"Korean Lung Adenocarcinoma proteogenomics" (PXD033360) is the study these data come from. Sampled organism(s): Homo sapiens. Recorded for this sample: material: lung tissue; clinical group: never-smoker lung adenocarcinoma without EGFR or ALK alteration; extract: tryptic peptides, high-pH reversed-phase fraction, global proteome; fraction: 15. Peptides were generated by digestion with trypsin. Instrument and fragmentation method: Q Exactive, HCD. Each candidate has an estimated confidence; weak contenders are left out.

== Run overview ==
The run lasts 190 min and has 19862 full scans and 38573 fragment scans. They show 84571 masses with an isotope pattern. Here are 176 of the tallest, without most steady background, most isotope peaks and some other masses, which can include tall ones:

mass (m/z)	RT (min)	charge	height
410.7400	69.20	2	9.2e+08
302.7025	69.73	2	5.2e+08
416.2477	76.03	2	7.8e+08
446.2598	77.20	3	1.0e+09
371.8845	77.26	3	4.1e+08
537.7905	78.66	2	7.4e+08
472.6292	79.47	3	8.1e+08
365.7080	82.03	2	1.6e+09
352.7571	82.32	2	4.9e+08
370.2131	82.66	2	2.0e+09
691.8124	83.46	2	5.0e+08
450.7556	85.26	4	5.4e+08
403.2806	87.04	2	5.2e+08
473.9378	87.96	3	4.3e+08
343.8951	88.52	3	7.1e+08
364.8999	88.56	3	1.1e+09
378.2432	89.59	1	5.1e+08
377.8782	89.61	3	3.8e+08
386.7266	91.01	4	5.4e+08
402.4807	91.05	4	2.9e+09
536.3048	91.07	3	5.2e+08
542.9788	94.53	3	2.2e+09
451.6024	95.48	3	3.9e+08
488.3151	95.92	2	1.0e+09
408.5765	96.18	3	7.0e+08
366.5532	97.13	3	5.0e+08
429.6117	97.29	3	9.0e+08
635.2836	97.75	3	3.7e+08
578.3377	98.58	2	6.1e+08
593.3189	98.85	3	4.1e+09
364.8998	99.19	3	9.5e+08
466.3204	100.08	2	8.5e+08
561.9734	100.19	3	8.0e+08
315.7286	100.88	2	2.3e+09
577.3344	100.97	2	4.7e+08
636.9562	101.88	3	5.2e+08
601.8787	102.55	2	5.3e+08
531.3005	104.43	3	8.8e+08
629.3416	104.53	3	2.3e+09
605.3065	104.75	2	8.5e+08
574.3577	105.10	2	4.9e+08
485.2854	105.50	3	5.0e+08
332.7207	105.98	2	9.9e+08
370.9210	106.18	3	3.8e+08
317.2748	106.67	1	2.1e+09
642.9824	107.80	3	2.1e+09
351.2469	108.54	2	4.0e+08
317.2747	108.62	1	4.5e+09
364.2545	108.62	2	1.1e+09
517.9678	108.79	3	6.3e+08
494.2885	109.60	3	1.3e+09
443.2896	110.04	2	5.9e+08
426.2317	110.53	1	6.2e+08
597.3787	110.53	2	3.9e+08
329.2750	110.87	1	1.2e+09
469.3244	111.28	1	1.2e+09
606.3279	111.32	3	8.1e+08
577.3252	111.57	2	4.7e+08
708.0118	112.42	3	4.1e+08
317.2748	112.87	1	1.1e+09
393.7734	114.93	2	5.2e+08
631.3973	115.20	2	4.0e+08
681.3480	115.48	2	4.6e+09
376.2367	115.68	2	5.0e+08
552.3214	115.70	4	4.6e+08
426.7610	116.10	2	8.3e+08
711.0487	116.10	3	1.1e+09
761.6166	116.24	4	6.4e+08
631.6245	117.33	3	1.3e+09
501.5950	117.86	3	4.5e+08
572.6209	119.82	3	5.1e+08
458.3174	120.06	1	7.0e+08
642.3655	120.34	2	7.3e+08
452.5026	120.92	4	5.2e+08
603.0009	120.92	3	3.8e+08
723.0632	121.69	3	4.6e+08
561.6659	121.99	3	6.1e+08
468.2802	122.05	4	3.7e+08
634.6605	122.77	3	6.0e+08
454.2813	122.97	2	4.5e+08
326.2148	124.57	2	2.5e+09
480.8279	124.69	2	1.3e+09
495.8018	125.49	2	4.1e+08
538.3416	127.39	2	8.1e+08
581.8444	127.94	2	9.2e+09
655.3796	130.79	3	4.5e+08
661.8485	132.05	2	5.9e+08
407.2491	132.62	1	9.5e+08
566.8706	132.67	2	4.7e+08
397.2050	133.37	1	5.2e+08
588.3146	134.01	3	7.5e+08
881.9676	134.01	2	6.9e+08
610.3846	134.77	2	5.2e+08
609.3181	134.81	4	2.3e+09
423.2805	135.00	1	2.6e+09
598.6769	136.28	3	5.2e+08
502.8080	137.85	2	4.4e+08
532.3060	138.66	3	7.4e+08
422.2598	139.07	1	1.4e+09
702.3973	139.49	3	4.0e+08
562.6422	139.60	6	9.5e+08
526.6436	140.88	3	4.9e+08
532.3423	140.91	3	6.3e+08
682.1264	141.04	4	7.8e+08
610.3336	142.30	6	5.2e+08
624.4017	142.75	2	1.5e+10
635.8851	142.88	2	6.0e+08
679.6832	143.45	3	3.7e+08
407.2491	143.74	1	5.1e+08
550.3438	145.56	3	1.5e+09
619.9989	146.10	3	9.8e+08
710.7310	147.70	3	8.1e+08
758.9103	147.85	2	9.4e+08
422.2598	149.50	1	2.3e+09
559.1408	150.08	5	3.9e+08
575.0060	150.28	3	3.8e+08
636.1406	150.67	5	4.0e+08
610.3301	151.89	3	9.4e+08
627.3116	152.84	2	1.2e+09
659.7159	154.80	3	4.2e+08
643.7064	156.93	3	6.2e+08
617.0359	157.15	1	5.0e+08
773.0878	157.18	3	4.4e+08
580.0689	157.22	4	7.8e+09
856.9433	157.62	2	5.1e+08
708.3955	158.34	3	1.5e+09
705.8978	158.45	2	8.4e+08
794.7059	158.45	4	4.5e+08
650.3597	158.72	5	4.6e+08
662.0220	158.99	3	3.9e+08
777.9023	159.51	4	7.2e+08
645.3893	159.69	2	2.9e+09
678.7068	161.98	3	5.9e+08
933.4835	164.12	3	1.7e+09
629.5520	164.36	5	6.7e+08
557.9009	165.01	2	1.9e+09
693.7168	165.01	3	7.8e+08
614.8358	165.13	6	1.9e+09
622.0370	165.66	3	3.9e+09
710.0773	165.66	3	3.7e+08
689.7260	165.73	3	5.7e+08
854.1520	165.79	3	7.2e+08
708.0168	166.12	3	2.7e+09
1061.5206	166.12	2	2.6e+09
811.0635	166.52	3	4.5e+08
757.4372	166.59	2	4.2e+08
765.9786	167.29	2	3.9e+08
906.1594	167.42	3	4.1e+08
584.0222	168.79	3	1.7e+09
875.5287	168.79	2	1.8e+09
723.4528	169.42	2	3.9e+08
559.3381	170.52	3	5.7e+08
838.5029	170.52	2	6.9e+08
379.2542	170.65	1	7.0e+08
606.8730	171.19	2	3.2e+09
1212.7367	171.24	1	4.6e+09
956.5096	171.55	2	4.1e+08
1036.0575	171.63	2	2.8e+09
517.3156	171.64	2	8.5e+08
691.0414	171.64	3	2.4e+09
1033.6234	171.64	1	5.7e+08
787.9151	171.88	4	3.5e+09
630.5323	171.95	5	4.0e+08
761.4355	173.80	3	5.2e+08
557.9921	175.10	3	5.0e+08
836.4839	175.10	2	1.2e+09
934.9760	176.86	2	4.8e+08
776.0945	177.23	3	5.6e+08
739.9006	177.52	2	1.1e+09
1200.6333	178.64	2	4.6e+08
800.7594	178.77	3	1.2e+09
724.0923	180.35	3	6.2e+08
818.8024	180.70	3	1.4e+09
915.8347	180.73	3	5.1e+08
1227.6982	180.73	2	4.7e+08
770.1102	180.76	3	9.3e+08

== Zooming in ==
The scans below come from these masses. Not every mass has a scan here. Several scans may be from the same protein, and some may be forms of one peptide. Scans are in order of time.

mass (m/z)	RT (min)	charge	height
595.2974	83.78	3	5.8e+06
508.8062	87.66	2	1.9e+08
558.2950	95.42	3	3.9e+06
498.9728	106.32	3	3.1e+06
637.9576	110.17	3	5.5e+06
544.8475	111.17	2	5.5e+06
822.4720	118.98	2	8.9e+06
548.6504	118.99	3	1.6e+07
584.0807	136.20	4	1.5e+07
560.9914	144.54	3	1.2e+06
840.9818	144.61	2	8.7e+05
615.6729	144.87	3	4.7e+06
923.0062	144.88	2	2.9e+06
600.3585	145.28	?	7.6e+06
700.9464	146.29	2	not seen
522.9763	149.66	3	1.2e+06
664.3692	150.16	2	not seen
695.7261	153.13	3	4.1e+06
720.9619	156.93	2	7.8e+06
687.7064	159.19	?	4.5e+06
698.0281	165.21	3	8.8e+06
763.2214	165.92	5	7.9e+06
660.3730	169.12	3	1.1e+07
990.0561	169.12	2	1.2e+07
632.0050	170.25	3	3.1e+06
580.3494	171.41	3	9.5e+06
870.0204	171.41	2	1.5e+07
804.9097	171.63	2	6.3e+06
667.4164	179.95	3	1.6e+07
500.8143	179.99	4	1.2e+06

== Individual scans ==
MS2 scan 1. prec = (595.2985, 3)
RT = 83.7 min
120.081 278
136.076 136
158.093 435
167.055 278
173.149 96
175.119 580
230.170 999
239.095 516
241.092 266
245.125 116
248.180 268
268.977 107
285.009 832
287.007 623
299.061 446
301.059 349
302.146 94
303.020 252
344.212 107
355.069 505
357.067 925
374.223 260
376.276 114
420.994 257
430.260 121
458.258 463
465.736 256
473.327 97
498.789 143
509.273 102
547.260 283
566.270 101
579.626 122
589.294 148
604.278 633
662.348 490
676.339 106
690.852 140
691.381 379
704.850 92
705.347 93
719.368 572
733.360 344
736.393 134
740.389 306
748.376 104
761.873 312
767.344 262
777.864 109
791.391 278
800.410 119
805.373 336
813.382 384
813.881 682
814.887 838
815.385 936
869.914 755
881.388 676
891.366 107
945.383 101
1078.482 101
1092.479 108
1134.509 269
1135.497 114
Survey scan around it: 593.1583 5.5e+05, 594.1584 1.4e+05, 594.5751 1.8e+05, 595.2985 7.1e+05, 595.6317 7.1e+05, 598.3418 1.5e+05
Ions assigned: y1 175.119, y7 547.260, y8 604.278, y9 767.344, y11 881.388, b2 344.212, b3 458.258, b5 662.348, b6 719.368, b9 2+ 509.273, b13 2+ 676.339, b14 2+ 704.850, b15 2+ 733.360, b16 2+ 761.873, y1-NH3 158.093, y2-NH3 245.125, y3-NH3 302.146, a3 430.260, parent-H2O 3+ 589.294, imm. F 120.081, imm. Y 136.076, cleaved tag 230.170, b14 2+ iso1 705.347
Ranking:
1. [TMT6plex]-GGNFGGR[Dimethyl]GGYGGGGGGSR - probable, 90%
From: Heterogeneous nuclear ribonucleoprotein A3 (HNRNPA3, P51991)

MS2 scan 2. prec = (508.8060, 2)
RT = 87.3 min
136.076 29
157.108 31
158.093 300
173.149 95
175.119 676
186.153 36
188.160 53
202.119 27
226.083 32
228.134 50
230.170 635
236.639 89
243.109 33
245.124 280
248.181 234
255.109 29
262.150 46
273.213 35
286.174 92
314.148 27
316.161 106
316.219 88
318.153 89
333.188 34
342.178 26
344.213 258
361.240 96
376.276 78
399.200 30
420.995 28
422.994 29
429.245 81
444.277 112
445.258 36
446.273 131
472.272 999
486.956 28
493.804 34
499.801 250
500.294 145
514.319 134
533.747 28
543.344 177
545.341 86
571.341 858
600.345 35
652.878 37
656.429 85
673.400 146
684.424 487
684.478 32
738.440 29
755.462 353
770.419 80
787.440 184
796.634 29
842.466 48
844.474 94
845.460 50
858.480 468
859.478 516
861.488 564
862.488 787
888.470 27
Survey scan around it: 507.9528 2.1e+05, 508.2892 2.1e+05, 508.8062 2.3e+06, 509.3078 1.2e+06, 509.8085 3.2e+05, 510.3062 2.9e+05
Ions assigned: y1 175.119, y2 262.150, y3 333.188, y4 446.273, y5 545.341, y6 673.400, b1 344.213, b2 472.272, b3 571.341, b4 684.424, b5 755.462, y1-H2O 157.108, y1-NH3 158.093, y2-NH3 245.124, y3-NH3 316.161, y4-NH3 429.245, b5-NH3 738.440, a1 316.219, a2 444.277, a3 543.344, a4 656.429, parent-H2O 2+ 499.801, parent-NH3 2+ 500.294, int(QV) 228.134, cleaved tag 230.170
Ranking:
1. [TMT6plex]-NQVLASR - secure, 99%
From: Protein disulfide-isomerase A6 (PDIA6, Q15084)

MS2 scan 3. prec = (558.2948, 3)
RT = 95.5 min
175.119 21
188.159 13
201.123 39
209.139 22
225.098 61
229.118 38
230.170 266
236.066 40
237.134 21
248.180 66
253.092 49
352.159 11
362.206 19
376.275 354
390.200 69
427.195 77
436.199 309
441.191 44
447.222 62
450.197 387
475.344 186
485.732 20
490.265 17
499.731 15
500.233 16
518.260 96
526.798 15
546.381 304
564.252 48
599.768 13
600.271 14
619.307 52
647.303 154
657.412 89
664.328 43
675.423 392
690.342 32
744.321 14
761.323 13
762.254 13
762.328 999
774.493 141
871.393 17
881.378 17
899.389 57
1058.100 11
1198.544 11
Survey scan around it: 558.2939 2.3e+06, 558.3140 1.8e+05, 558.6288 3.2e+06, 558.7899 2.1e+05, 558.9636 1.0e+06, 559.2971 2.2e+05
Ions assigned: y1 376.275, y2 475.344, y3 546.381, y4 675.423, y5 774.493, b1 390.200, b2 447.222, b3 518.260, b4 647.303, b5 762.328, b6 899.389, b6 2+ 450.197, b7 2+ 499.731, b8 2+ 564.252, b9 1198.544, b9 2+ 599.768, y4-H2O 657.412, b5-H2O 744.321, b6-H2O 881.378, b6-H2O 2+ 441.191, a1 362.206, a3 490.265, a4 619.307, a6 871.393, int(VE-CO) 201.123, int(HV-CO) 209.139, int(DH-CO) 225.098, int(VE) 229.118, int(HV) 237.134, int(DH) 253.092, int(DHV) 352.159, cleaved tag 230.170, b7 2+ iso1 500.233, b9 2+ iso1 600.271
Ranking:
1. [TMT6plex]-C[Carbamidomethyl]GAEDHVEAVK[TMT6plex] - secure, 99%
From: Alanyl-tRNA editing protein Aarsd1 (AARSD1, Q9BTE6)

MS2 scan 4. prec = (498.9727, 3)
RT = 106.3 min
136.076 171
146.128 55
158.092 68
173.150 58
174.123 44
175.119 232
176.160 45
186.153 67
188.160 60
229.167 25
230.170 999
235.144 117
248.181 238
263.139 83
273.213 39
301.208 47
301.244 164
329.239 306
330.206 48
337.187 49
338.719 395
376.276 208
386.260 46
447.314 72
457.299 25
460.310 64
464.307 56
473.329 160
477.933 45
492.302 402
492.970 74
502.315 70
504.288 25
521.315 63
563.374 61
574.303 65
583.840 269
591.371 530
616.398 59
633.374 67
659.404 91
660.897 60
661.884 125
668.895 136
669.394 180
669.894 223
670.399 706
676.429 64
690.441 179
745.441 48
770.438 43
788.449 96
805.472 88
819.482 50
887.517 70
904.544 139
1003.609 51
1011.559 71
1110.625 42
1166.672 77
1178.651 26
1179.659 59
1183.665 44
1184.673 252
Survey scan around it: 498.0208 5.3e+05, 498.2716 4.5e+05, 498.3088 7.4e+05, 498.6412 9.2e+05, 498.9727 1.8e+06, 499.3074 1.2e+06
Ions assigned: y1 175.119, y4 676.429, y4 2+ 338.719, y5 805.472, y6 904.544, y7 1003.609, y8 1166.672, y8 2+ 583.840, b1 329.239, b2 492.302, b3 591.371, b4 690.441, b5 819.482, b8 2+ 660.897, y1-NH3 158.092, y4-NH3 659.404, y4-NH3 2+ 330.206, y5-NH3 788.449, y6-NH3 887.517, a1 301.244, a2 464.307, a3 563.374, parent-H2O 3+ 492.970, int(YV-CO) 235.144, int(YV) 263.139, int(GSK[TMT6plex]) 502.315, imm. Y 136.076, cleaved tag 230.170
Ranking:
1. [TMT6plex]-VYVVEGSK[TMT6plex]R - secure, 99%
From: CAAX prenyl protease 1 homolog (ZMPSTE24, O75844)

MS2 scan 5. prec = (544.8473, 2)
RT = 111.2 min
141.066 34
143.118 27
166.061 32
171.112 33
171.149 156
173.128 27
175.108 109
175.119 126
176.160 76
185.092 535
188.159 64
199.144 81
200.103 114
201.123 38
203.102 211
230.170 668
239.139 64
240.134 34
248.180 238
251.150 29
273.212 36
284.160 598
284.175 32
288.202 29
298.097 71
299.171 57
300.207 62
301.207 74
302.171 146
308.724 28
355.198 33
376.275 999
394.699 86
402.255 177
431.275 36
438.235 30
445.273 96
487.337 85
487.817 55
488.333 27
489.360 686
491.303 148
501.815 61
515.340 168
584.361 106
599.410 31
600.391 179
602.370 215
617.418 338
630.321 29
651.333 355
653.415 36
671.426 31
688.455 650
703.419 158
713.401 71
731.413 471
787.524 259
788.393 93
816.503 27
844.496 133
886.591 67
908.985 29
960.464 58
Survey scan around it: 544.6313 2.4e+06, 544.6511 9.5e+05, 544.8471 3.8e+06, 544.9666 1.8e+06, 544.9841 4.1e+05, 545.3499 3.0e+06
Ions assigned: y1 376.275, y2 489.360, y3 617.418, y4 688.455, y5 787.524, y6 886.591, b2 203.102, b3 302.171, y3-H2O 599.410, y3-NH3 600.391, y4-NH3 671.426, b2-H2O 185.092, b3-H2O 284.160, a2 175.108, int(VA-CO) 143.118, int(VA) 171.112, int(VV-CO) 171.149, int(TV-CO) 173.128, int(VV) 199.144, int(AQ) 200.103, int(TV) 201.123, int(VAQ) 299.171, cleaved tag 230.170
Ranking:
1. TTVVAQLK[TMT6plex] - secure, 99%
From: Eukaryotic translation initiation factor 3 subunit E (EIF3E, P60228)

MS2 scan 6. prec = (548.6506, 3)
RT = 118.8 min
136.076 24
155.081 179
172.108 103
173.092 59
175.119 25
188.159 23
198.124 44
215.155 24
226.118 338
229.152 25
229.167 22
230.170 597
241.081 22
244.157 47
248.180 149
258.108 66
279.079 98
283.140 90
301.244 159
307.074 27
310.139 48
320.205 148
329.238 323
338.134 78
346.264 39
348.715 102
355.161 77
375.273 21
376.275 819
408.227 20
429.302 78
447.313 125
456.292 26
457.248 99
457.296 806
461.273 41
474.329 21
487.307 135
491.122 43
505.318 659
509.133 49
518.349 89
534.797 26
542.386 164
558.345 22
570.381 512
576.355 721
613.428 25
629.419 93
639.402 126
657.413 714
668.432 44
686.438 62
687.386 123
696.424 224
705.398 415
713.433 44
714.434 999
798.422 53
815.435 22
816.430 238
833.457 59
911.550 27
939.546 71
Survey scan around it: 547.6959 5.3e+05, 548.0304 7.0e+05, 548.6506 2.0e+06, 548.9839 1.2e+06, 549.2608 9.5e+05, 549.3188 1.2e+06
Ions assigned: y1 376.275, y2 505.318, y3 576.355, y4 705.398, y5 833.457, b1 329.238, b2 457.296, b3 570.381, b4 657.413, b5 714.434, b7 939.546, y2-H2O 487.307, y2-H2O 2+ 244.157, y3-H2O 558.345, y4-H2O 687.386, y5-NH3 816.430, y5-H2O 2+ 408.227, y6-NH3 2+ 457.248, b4-H2O 639.402, b5-H2O 696.424, a1 301.244, a2 429.302, a3 542.386, a4 629.419, a5 686.438, a7 911.550, int(GP) 155.081, int(PQ-CO) 198.124, int(PQ) 226.118, int(QE) 258.108, int(GPQ) 283.140, int(PQE) 355.161, cleaved tag 230.170
Ranking:
1. [TMT6plex]-VQLSGPQEAEK[TMT6plex] - secure, 99%
From: COP9 signalosome complex subunit 3 (COPS3, Q9UNS2)

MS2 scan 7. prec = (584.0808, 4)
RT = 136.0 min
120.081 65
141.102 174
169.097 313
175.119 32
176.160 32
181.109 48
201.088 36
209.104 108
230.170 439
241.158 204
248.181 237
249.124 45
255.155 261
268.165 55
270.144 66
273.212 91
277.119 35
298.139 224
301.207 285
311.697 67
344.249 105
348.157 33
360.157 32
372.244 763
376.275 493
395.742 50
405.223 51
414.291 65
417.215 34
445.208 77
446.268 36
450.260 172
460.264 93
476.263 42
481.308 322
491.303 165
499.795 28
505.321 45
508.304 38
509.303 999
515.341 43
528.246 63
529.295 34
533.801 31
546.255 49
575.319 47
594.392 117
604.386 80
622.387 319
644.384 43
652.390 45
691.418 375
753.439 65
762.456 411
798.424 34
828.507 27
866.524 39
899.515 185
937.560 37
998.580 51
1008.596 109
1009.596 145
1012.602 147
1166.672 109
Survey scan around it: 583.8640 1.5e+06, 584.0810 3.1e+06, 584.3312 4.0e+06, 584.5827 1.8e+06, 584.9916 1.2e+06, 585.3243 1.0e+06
Ions assigned: y1 376.275, y2 491.303, y3 604.386, y4 691.418, y5 762.456, y6 899.515, y6 2+ 450.260, y7 998.580, y7 2+ 499.795, y9 1166.672, b1 301.207, b2 372.244, b3 509.303, b3 2+ 255.155, b4 622.387, b4 2+ 311.697, b6 2+ 395.742, b7 2+ 460.264, b8 2+ 533.801, b9-H2O 2+ 575.319, a1 273.212, a2 344.249, a3 481.308, a4 594.392, int(PA-CO) 141.102, int(PA) 169.097, int(AH-CO) 181.109, int(AE) 201.088, int(AH) 209.104, int(FT) 249.124, int(PAV) 268.165, int(TPA) 270.144, int(EF) 277.119, int(PAE) 298.139, int(AEF) 348.157, int(PAVH) 405.223, int(FTPA) 417.215, int(PAEF) 445.208, int(PAVHA) 476.263, int(PAEFT) 546.255, imm. F 120.081, cleaved tag 230.170
Ranking:
1. [TMT6plex]-AAHLPAEFTPAVHASLDK[TMT6plex] - secure, 99%
From: Hemoglobin subunit alpha (HBA1, P69905) (or a close relative)

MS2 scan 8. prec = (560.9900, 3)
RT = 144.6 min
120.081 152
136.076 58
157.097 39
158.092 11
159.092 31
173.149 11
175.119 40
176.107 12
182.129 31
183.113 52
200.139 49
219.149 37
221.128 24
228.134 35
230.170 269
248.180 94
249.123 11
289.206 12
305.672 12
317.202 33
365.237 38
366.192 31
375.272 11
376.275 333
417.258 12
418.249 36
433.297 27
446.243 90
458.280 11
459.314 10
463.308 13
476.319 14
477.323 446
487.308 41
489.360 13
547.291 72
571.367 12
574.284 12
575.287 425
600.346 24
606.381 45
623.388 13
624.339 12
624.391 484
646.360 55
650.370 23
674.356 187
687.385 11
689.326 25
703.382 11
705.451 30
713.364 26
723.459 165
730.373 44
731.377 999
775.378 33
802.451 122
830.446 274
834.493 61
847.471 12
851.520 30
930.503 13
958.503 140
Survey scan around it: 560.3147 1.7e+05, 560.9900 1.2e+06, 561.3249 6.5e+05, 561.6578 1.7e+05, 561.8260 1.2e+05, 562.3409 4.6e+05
Ions assigned: y1 376.275, y2 477.323, y3 624.391, y4 723.459, y5 851.520, b1 317.202, b2 446.243, b3 575.287, b4 674.356, b5 731.377, b6 830.446, b7 958.503, y2-H2O 459.314, y3-H2O 606.381, y4-H2O 705.451, y5-NH3 834.493, y5-H2O 2+ 417.258, b5-H2O 713.364, a1 289.206, a2 418.249, a3 547.291, a4 646.360, a5 703.382, a6 802.451, a7 930.503, int(VG) 157.097, int(VQ-CO) 200.139, int(FT-CO) 221.128, int(VQ) 228.134, int(FT) 249.123, imm. F 120.081, cleaved tag 230.170
Ranking:
1. [TMT6plex]-SEEVGVQVFTK[TMT6plex] - secure, 99%
From: Transforming growth factor-beta receptor-associated protein 1 (TGFBRAP1, Q8WUH2)

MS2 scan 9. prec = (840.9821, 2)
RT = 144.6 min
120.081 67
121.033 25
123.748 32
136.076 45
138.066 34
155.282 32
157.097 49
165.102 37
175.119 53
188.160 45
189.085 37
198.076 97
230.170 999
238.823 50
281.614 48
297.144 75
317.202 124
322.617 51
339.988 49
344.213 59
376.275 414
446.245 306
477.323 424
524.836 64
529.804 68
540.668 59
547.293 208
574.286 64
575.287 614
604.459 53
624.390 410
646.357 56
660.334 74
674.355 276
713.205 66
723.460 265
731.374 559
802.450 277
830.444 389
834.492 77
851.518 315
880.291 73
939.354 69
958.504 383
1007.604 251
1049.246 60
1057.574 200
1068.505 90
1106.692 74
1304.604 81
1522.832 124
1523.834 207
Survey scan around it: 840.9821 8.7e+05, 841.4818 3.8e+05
Same neutral mass as scan 8, at another charge and at about the same time. Recurring here: scan 8's b5, b6, b7, y1, y2, y3, y4 and y5.
Ions assigned: y1 376.275, y2 477.323, y3 624.390, y4 723.460, y5 851.518, y7 1007.604, b1 317.202, b2 446.245, b3 575.287, b4 674.355, b5 731.374, b6 830.444, b7 958.504, b8 1057.574, y5-NH3 834.492, a3 547.293, a4 646.357, a6 802.450, int(VG) 157.097, imm. F 120.081, cleaved tag 230.170
Ranking:
1. [TMT6plex]-SEEVGVQVFTK[TMT6plex] - secure, 99%
From: Transforming growth factor-beta receptor-associated protein 1 (TGFBRAP1, Q8WUH2)

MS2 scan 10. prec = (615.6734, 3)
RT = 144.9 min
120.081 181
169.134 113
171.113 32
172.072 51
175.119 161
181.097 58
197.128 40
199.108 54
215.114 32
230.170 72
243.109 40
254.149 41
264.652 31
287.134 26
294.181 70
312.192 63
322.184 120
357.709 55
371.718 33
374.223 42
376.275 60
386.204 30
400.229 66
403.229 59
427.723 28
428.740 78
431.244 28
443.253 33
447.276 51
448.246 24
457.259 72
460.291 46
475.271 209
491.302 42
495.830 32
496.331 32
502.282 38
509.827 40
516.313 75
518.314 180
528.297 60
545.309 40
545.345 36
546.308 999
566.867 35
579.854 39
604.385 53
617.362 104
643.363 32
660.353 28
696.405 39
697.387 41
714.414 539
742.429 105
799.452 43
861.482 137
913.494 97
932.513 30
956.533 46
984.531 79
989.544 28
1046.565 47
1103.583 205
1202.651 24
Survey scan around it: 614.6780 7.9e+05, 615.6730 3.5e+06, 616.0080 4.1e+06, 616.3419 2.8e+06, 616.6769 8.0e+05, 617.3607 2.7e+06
Ions assigned: y1 175.119, y3 403.229, y4 516.313, y5 617.362, y6 714.414, y6 2+ 357.709, y7 861.482, y7 2+ 431.244, y8 932.513, y9 989.544, y10 1046.565, y11 1103.583, y12 1202.651, b2 374.223, b3 475.271, b4 546.308, b5 643.363, b6 742.429, b7 799.452, b9 913.494, b10 984.531, y2-NH3 287.134, y3-NH3 386.204, y6-H2O 696.405, y6-NH3 697.387, b3-H2O 457.259, b4-H2O 528.297, a3 447.276, a4 518.314, a10 956.533, int(PV-CO) 169.134, int(PT-CO) 171.113, int(GGG) 172.072, int(PT-H2O) 181.097, int(PV) 197.128, int(PT) 199.108, int(GGGA) 243.109, int(PVG) 254.149, int(PTI-H2O) 294.181, int(PTI) 312.192, int(TIVE) 443.253, imm. F 120.081, cleaved tag 230.170
Ranking:
1. [TMT6plex]-GSTAPVGGGAFPTIVER - secure, 99%
From: Protein disulfide-isomerase A6 (PDIA6, Q15084)

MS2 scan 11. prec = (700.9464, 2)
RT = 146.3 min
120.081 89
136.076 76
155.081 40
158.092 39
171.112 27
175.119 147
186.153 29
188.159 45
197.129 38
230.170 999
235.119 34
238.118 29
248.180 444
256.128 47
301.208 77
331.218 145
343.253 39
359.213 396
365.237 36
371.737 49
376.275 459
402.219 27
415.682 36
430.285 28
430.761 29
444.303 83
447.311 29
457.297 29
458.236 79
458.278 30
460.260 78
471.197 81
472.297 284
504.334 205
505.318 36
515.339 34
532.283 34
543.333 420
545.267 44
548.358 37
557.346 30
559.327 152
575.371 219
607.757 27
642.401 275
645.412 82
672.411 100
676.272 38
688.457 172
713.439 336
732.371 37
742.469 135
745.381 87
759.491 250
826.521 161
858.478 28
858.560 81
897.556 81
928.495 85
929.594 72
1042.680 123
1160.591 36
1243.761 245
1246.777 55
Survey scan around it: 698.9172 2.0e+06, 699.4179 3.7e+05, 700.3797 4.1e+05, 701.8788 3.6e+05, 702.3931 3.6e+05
Ions assigned: y1 376.275, y2 504.334, y3 575.371, y4 688.457, y5 759.491, y6 858.560, y7 929.594, y8 1042.680, b1 359.213, b2 472.297, b3 543.333, b4 642.401, b5 713.439, b6 826.521, b7 897.556, y5-NH3 742.469, y5-NH3 2+ 371.737, a1 331.218, a2 444.303, a3 515.339, int(AV) 171.112, cleaved tag 230.170
Ranking:
1. [TMT6plex]-ELAVALAQK[TMT6plex] - secure, 99%
From: Mesothelin (MSLN, Q13421)

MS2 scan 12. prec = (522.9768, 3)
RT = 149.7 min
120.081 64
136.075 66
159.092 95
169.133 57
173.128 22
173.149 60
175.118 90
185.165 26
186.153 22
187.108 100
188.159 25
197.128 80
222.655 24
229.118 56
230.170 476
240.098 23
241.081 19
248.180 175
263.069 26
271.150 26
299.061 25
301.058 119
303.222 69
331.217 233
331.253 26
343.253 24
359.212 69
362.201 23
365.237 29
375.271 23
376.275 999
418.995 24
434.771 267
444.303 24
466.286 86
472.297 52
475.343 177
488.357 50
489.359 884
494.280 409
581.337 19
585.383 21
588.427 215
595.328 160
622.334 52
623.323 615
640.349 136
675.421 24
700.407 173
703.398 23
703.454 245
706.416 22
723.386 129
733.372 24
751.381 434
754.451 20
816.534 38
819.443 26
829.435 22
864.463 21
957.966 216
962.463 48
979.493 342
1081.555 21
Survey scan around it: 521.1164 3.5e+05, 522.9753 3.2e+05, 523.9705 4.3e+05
Ions assigned: y1 376.275, y2 489.359, y3 588.427, y4 703.454, y5 816.534, b1 331.217, b2 494.280, b3 623.323, b4 751.381, b5 864.463, b6 979.493, b4-H2O 733.372, b6-NH3 962.463, a1 303.222, a2 466.286, a3 595.328, a4 723.386, int(LD) 229.118, imm. Y 136.075, cleaved tag 230.170
Ranking:
1. [TMT6plex]-TYEQLDVLK[TMT6plex] - secure, 99%
From: Mesothelin (MSLN, Q13421)

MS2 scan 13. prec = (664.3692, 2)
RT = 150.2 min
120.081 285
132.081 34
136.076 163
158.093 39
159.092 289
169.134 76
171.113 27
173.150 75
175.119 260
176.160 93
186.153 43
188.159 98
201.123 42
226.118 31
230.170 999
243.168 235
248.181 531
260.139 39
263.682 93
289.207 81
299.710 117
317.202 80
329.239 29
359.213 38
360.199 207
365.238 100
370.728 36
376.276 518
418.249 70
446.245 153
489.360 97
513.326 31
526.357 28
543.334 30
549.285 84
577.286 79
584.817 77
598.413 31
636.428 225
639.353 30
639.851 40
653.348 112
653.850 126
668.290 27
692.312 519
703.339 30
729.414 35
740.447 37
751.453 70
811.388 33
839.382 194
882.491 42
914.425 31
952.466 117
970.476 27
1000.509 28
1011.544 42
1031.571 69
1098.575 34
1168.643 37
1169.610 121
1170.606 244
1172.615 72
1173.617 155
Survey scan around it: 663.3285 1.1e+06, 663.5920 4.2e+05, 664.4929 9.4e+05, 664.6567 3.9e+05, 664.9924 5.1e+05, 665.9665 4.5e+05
Ions assigned: y1 376.276, y2 489.360, y3 636.428, y4 751.453, y5 882.491, y6 1011.544, b1 317.202, b2 446.245, b3 577.286, b4 692.312, b5 839.382, b6 952.466, a1 289.207, a2 418.249, a3 549.285, a5 811.388, imm. F 120.081, cleaved tag 230.170
Ranking:
1. [TMT6plex]-SEMDFLK[TMT6plex] - secure, 99%
From: RAB11-binding protein RELCH (RELCH, Q9P260)

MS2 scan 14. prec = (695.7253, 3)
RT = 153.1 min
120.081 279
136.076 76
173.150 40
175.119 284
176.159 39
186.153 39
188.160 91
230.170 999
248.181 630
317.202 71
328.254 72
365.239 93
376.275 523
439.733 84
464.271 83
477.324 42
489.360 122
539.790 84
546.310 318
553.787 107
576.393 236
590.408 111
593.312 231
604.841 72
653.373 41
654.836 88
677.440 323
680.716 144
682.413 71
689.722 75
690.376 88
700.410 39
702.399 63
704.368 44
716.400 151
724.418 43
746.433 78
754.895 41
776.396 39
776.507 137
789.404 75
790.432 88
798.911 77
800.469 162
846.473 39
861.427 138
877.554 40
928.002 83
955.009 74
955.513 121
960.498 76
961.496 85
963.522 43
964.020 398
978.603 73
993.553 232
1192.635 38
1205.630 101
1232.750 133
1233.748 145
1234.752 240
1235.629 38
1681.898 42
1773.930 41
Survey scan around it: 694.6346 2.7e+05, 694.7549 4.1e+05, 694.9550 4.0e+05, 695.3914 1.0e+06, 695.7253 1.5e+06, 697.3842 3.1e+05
Ions assigned: y1 376.275, y2 489.360, y3 576.393, y4 677.440, y5 776.507, y6 877.554, y7 978.603, y11 2+ 746.433, b1 317.202, b2 464.271, b3 593.312, b5 2+ 439.733, b7 2+ 553.787, b9 2+ 654.836, b10 2+ 704.368, b11 2+ 754.895, b5-NH3 861.427, b6-NH3 960.498, b12-H2O 2+ 789.404, parent-NH3 3+ 689.722, imm. F 120.081, cleaved tag 230.170, b6-NH3 iso1 961.496
Ranking:
1. [TMT6plex]-SFEERVETTVTSLK[TMT6plex] via the M+1 peak - secure, 99%
From: Tumor protein D53 (TPD52L1, Q16890)

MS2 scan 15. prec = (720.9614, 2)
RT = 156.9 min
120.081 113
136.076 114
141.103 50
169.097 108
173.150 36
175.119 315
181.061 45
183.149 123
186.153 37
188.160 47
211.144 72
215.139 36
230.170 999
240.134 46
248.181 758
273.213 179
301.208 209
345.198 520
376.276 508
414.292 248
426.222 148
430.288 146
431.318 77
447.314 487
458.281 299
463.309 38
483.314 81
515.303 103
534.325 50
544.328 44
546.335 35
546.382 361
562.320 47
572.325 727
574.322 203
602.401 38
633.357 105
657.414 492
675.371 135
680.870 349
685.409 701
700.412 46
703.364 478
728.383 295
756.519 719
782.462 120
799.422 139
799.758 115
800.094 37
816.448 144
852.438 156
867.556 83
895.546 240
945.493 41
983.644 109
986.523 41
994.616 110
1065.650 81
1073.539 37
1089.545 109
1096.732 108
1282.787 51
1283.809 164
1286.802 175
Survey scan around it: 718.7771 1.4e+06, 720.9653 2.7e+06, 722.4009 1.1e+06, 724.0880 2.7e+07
Ions assigned: y1 376.276, y2 447.314, y3 546.382, y5 756.519, y8 983.644, y9 1096.732, b1 345.198, b2 458.281, b3 515.303, b4 572.325, b5 685.409, b6 782.462, b7 895.546, b8 994.616, b9 1065.650, a2 430.288, a4 544.328, a5 657.414, a7 867.556, int(LP-CO) 183.149, int(LP) 211.144, cleaved tag 230.170
Ranking:
1. [TMT6plex]-DLGGLPIVAK[TMT6plex] - secure, 99%
From: Armadillo repeat-containing X-linked protein 3 (ARMCX3, Q9UH62)

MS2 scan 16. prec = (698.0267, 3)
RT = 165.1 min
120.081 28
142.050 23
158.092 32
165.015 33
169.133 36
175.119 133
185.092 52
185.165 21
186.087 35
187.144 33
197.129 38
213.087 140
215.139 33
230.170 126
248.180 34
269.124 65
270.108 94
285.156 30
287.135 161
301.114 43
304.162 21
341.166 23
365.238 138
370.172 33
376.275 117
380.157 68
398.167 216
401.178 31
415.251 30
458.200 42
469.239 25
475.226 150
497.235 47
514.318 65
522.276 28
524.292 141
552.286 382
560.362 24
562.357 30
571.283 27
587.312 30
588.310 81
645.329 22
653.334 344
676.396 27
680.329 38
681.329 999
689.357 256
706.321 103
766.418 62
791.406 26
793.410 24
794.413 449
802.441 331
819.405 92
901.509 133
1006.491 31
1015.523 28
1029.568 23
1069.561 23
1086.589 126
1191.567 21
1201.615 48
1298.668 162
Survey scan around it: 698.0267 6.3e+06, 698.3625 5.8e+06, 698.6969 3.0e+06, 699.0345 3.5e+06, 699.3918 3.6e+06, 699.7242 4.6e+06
Ions assigned: none
Ranking: unassigned

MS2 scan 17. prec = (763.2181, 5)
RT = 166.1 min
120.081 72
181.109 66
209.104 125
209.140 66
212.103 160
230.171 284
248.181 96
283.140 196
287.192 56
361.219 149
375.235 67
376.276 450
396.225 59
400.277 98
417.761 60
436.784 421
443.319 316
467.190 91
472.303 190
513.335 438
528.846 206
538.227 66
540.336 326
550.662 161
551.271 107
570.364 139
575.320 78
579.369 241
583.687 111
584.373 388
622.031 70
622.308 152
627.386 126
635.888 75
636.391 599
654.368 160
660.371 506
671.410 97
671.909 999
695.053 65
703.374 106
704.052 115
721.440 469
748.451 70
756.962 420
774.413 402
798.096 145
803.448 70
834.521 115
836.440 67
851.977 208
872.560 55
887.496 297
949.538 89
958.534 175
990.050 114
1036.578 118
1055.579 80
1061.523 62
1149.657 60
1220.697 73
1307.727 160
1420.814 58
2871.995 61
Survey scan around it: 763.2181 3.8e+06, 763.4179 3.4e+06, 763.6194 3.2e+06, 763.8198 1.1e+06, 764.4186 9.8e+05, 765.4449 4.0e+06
Ions assigned: y1 376.276, y2 513.335, y3 584.373, y4 2+ 361.219, y5 834.521, y5 2+ 417.761, y6 949.538, y7 1036.578, y8 1149.657, y9 1220.697, y10 1307.727, y10 2+ 654.368, y11 1420.814, y13 2+ 803.448, y14 2+ 851.977, b4 872.560, b4 2+ 436.784, b5 2+ 472.303, b6 2+ 528.846, b7 2+ 579.369, b8 2+ 636.391, b9 2+ 671.909, b11 2+ 756.962, b12 3+ 550.662, b13 3+ 583.687, b14 3+ 622.031, b15 2+ 990.050, b15 3+ 660.371, b16 2+ 1055.579, b16 3+ 704.052, b18 3+ 774.413, b19 3+ 798.096, b7-H2O 2+ 570.364, b8-H2O 2+ 627.386, b11-NH3 2+ 748.451, int(AH-CO) 181.109, int(AH) 209.104, int(PN) 212.103, int(PNA) 283.140, int(PNAL) 396.225, int(HVDD) 467.190, cleaved tag 230.171
Ranking:
1. [TMT6plex]-K[TMT6plex]VADALTNAVAHVDDMPNALSALSDLHAHK[TMT6plex] - secure, 99%
From: Hemoglobin subunit alpha (HBA1, P69905) (or a close relative)

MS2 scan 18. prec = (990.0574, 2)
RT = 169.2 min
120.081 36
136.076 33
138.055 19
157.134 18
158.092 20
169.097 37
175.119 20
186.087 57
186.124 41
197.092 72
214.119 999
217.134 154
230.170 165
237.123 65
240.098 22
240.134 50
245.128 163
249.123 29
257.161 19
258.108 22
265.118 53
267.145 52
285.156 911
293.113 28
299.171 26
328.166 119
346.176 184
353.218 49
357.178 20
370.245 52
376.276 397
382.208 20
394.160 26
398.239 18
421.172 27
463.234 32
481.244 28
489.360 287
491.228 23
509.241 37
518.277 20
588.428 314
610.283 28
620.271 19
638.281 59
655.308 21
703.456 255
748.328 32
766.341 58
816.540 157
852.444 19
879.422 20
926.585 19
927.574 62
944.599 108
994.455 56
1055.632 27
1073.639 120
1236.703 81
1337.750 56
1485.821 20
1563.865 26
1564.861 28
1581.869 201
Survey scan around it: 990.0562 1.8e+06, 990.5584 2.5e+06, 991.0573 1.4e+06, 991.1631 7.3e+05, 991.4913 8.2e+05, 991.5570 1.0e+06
Against scan 12, the neutral mass is about 412.19 Da heavier. The peaks in common include that scan's y1, y2, y3, y4 and y5.
Ions assigned: y1 376.276, y2 489.360, y3 588.428, y4 703.456, y5 816.540, y6 944.599, y7 1073.639, y8 1236.703, y9 1337.750, y11 1581.869, b2 214.119, b3 285.156, b4 398.239, y6-H2O 926.585, y6-NH3 927.574, y7-H2O 1055.632, y11-H2O 1563.865, b2-NH3 197.092, b3-H2O 267.145, a2 186.124, a3 257.161, a4 370.245, int(NA-CO) 158.092, int(NA) 186.087, int(PF-CO) 217.134, int(TY-CO) 237.123, int(EQ-H2O) 240.098, int(PF) 245.128, int(FT) 249.123, int(EQ) 258.108, int(TY) 265.118, int(YE) 293.113, int(NAI) 299.171, int(PFT-H2O) 328.166, int(PFT) 346.176, int(QLD) 357.178, int(TYE) 394.160, int(YEQ) 421.172, int(PFTY) 509.241, int(PFTYE) 638.281, int(PFTYEQ) 766.341, imm. F 120.081, imm. Y 136.076, cleaved tag 230.170, y11-H2O iso1 1564.861
Ranking:
1. VNAIPFTYEQLDVLK[TMT6plex] - secure, 99%
From: Mesothelin (MSLN, Q13421)

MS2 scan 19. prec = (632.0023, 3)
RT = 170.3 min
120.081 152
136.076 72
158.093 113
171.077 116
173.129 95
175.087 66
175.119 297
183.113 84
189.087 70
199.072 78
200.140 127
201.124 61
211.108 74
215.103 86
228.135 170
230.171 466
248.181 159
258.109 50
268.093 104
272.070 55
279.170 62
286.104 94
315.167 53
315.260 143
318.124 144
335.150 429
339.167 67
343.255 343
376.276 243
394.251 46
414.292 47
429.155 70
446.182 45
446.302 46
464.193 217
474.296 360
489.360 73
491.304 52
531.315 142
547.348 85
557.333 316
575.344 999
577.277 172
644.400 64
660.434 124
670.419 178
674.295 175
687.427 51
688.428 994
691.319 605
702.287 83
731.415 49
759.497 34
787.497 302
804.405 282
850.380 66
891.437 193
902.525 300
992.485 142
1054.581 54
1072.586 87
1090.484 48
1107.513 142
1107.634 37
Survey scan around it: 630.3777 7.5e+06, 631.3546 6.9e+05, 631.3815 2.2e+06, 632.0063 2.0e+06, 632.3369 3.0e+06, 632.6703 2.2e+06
Ions assigned: y1 175.119, y2 335.150, y3 464.193, y4 577.277, y5 691.319, y6 804.405, y7 891.437, y8 992.485, y9 1107.513, b1 343.255, b2 474.296, b3 575.344, b4 688.428, b5 787.497, b6 902.525, y1-NH3 158.093, y2-NH3 318.124, y3-H2O 446.182, y5-NH3 674.295, y9-NH3 1090.484, b3-H2O 557.333, b4-H2O 670.419, b8-H2O 1072.586, a1 315.260, a2 446.302, a3 547.348, a4 660.434, a5 759.497, int(TS-H2O) 171.077, int(SI-CO) 173.129, int(SI-H2O) 183.113, int(TS) 189.087, int(IN-CO) 200.140, int(SI) 201.124, int(VD) 215.103, int(IN) 228.135, int(SIN) 315.167, cleaved tag 230.171
Ranking:
1. [TMT6plex]-LMTLVDTSINIEC[Carbamidomethyl]R - secure, 99%
From: Hemicentin-1 (HMCN1, Q96RW7)

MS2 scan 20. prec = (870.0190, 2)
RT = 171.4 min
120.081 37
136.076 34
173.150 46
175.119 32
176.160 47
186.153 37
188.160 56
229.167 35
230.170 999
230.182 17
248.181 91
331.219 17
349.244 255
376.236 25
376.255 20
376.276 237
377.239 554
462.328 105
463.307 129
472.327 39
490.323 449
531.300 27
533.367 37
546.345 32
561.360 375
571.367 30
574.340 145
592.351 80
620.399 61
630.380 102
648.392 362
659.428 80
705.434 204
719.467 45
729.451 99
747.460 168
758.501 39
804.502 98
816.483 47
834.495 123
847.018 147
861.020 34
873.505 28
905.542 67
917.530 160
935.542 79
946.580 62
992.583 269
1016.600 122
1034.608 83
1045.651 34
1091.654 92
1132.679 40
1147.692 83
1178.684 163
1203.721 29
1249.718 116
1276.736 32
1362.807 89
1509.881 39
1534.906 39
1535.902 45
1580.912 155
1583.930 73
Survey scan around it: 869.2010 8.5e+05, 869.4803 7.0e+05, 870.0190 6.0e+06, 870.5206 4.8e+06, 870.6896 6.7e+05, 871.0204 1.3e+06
Ions assigned: y1 376.276, y2 463.307, y3 592.351, y4 705.434, y5 804.502, y6 905.542, y7 992.583, y8 1091.654, y9 1178.684, y10 1249.718, y11 1362.807, b1 377.239, b2 490.323, b3 561.360, b4 648.392, b5 747.460, b6 834.495, b7 935.542, b8 1034.608, b9 1147.692, b10 1276.736, y3-H2O 574.340, b4-H2O 630.380, b5-H2O 729.451, b6-H2O 816.483, b7-H2O 917.530, b8-H2O 1016.600, a1 349.244, a2 462.328, a3 533.367, a4 620.399, a5 719.467, parent-H2O 2+ 861.020, imm. F 120.081, cleaved tag 230.170
Ranking:
1. [TMT6plex]-FLASVSTVLT[Formyl]SK[TMT6plex] - probable, 90%
From: Hemoglobin subunit alpha (HBA1, P69905) (or a close relative)

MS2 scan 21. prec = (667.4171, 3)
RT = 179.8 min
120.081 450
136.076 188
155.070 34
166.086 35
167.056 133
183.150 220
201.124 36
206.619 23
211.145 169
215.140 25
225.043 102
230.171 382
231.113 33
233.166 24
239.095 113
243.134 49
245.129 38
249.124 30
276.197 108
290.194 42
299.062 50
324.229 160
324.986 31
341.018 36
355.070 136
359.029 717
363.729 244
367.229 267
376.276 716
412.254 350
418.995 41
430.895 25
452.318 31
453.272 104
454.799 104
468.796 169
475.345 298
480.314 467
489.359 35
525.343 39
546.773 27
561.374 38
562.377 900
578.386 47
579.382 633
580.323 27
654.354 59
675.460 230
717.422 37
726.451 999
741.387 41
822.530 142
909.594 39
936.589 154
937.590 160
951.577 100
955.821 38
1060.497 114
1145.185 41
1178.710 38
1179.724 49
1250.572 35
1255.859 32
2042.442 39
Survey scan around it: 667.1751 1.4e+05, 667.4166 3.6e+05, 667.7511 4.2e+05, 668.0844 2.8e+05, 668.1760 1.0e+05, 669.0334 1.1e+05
Ions assigned: y1 376.276, y2 475.345, y3 562.377, y4 675.460, y5 822.530, y6 951.577, b1 367.229, b2 480.314, b3 579.382, b3 2+ 290.194, b4 726.451, b4 2+ 363.729, b5 2+ 412.254, b6 936.589, b6 2+ 468.796, b7 2+ 525.343, b8 1178.710, b3-H2O 561.374, a2 452.318, int(PL-CO) 183.150, int(LS) 201.124, int(PL) 211.145, int(LE-CO) 215.140, int(LE) 243.134, int(FP) 245.129, int(PLL) 324.229, int(PLLE) 453.272, imm. F 120.081, cleaved tag 230.171, b6 iso1 937.590, b8 iso1 1179.724
Ranking:
1. [TMT6plex]-HLVFPLLEFLSVK[TMT6plex] - secure, 99%
From: Eukaryotic translation initiation factor 3 subunit E (EIF3E, P60228)

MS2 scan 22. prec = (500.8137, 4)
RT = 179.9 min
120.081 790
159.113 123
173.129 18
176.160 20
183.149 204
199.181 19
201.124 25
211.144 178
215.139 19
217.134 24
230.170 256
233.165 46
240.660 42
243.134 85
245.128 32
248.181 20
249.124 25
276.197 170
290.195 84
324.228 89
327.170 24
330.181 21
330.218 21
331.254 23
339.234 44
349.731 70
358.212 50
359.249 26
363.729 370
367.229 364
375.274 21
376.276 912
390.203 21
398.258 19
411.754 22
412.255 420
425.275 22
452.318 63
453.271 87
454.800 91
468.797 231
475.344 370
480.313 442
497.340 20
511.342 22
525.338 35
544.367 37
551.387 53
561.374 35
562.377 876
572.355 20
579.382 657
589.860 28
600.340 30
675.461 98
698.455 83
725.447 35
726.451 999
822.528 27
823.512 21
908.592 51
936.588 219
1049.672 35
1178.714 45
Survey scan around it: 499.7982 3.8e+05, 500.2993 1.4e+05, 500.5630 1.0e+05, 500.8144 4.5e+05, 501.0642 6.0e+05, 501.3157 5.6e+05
The same neutral mass as scan 21, at another charge and at about the same time. The peaks in common include scan 21's b6 2+, b7 2+, b8, y1, y2, y3, y4 and y5.
Ions assigned: y1 376.276, y2 475.344, y3 562.377, y4 675.461, y5 822.528, b1 367.229, b2 480.313, b2 2+ 240.660, b3 579.382, b3 2+ 290.195, b4 726.451, b4 2+ 363.729, b5 2+ 412.255, b6 936.588, b6 2+ 468.797, b7 1049.672, b7 2+ 525.338, b8 1178.714, b8 2+ 589.860, y1-NH3 359.249, y3-H2O 544.367, b3-H2O 561.374, a1 339.234, a2 452.318, a3 551.387, a4 698.455, a6 908.592, int(LS-CO) 173.129, int(PL-CO) 183.149, int(LS) 201.124, int(PL) 211.144, int(LE-CO) 215.139, int(FP-CO) 217.134, int(LE) 243.134, int(FP) 245.128, int(PLL) 324.228, int(FPL) 358.212, int(LEF) 390.203, int(PLLE) 453.271, int(PLLEF) 600.340, imm. F 120.081, cleaved tag 230.170
Ranking:
1. [TMT6plex]-HLVFPLLEFLSVK[TMT6plex] - secure, 99%
From: Eukaryotic translation initiation factor 3 subunit E (EIF3E, P60228)

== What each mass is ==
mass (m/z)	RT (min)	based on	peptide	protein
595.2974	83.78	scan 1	[TMT6plex]-GGNFGGR[Dimethyl]GGYGGGGGGSR	HNRNPA3
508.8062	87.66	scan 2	[TMT6plex]-NQVLASR	PDIA6
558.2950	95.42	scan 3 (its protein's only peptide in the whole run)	[TMT6plex]-C[Carbamidomethyl]GAEDHVEAVK[TMT6plex]	AARSD1 (rests on one peptide)
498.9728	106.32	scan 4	[TMT6plex]-VYVVEGSK[TMT6plex]R	ZMPSTE24
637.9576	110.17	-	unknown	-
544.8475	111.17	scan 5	TTVVAQLK[TMT6plex]	EIF3E
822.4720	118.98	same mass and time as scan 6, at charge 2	[TMT6plex]-VQLSGPQEAEK[TMT6plex]	COPS3
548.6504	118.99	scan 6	[TMT6plex]-VQLSGPQEAEK[TMT6plex]	COPS3
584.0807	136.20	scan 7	[TMT6plex]-AAHLPAEFTPAVHASLDK[TMT6plex]	HBA1 (or a close relative)
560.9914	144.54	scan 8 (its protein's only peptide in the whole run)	[TMT6plex]-SEEVGVQVFTK[TMT6plex]	TGFBRAP1 (rests on one peptide)
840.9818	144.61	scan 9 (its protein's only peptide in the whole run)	[TMT6plex]-SEEVGVQVFTK[TMT6plex]	TGFBRAP1 (rests on one peptide)
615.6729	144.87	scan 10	[TMT6plex]-GSTAPVGGGAFPTIVER	PDIA6
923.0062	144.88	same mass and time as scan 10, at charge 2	[TMT6plex]-GSTAPVGGGAFPTIVER	PDIA6
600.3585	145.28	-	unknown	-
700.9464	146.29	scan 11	[TMT6plex]-ELAVALAQK[TMT6plex]	MSLN
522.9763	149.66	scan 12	[TMT6plex]-TYEQLDVLK[TMT6plex]	MSLN
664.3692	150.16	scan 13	[TMT6plex]-SEMDFLK[TMT6plex]	RELCH
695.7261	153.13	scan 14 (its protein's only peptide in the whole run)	[TMT6plex]-SFEERVETTVTSLK[TMT6plex] via the M+1 peak	TPD52L1 (rests on one peptide)
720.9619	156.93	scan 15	[TMT6plex]-DLGGLPIVAK[TMT6plex]	ARMCX3
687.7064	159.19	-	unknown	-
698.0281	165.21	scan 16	unknown	-
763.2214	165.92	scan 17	[TMT6plex]-K[TMT6plex]VADALTNAVAHVDDMPNALSALSDLHAHK[TMT6plex]	HBA1 (or a close relative)
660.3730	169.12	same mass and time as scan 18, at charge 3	VNAIPFTYEQLDVLK[TMT6plex]	MSLN
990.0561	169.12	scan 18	VNAIPFTYEQLDVLK[TMT6plex]	MSLN
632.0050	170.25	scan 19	[TMT6plex]-LMTLVDTSINIEC[Carbamidomethyl]R	HMCN1
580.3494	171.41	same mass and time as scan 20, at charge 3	[TMT6plex]-FLASVSTVLT[Formyl]SK[TMT6plex]	HBA1 (or a close relative)
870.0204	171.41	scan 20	[TMT6plex]-FLASVSTVLT[Formyl]SK[TMT6plex]	HBA1 (or a close relative)
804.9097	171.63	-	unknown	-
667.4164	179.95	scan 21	[TMT6plex]-HLVFPLLEFLSVK[TMT6plex]	EIF3E
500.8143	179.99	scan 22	[TMT6plex]-HLVFPLLEFLSVK[TMT6plex]	EIF3E

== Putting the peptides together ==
- Scans 2 and 10: 2 peptides of Protein disulfide-isomerase A6 (PDIA6, Q15084). These scans cover residues 225-231 and 393-409 of its 440 residues.
- Scans 5, 21 and 22: 2 peptides of Eukaryotic translation initiation factor 3 subunit E (EIF3E, P60228). These scans cover residues 17-29 and 75-82 of its 445 residues.
- Scans 7, 17 and 20: 3 peptides of Hemoglobin subunit alpha (HBA1, P69905). These scans cover residues 62-91 and 111-140 of its 142 residues.
- Scans 11, 12 and 18: 3 peptides of Mesothelin (MSLN, Q13421). These scans cover residues 84-92 and 339-353 of its 630 residues.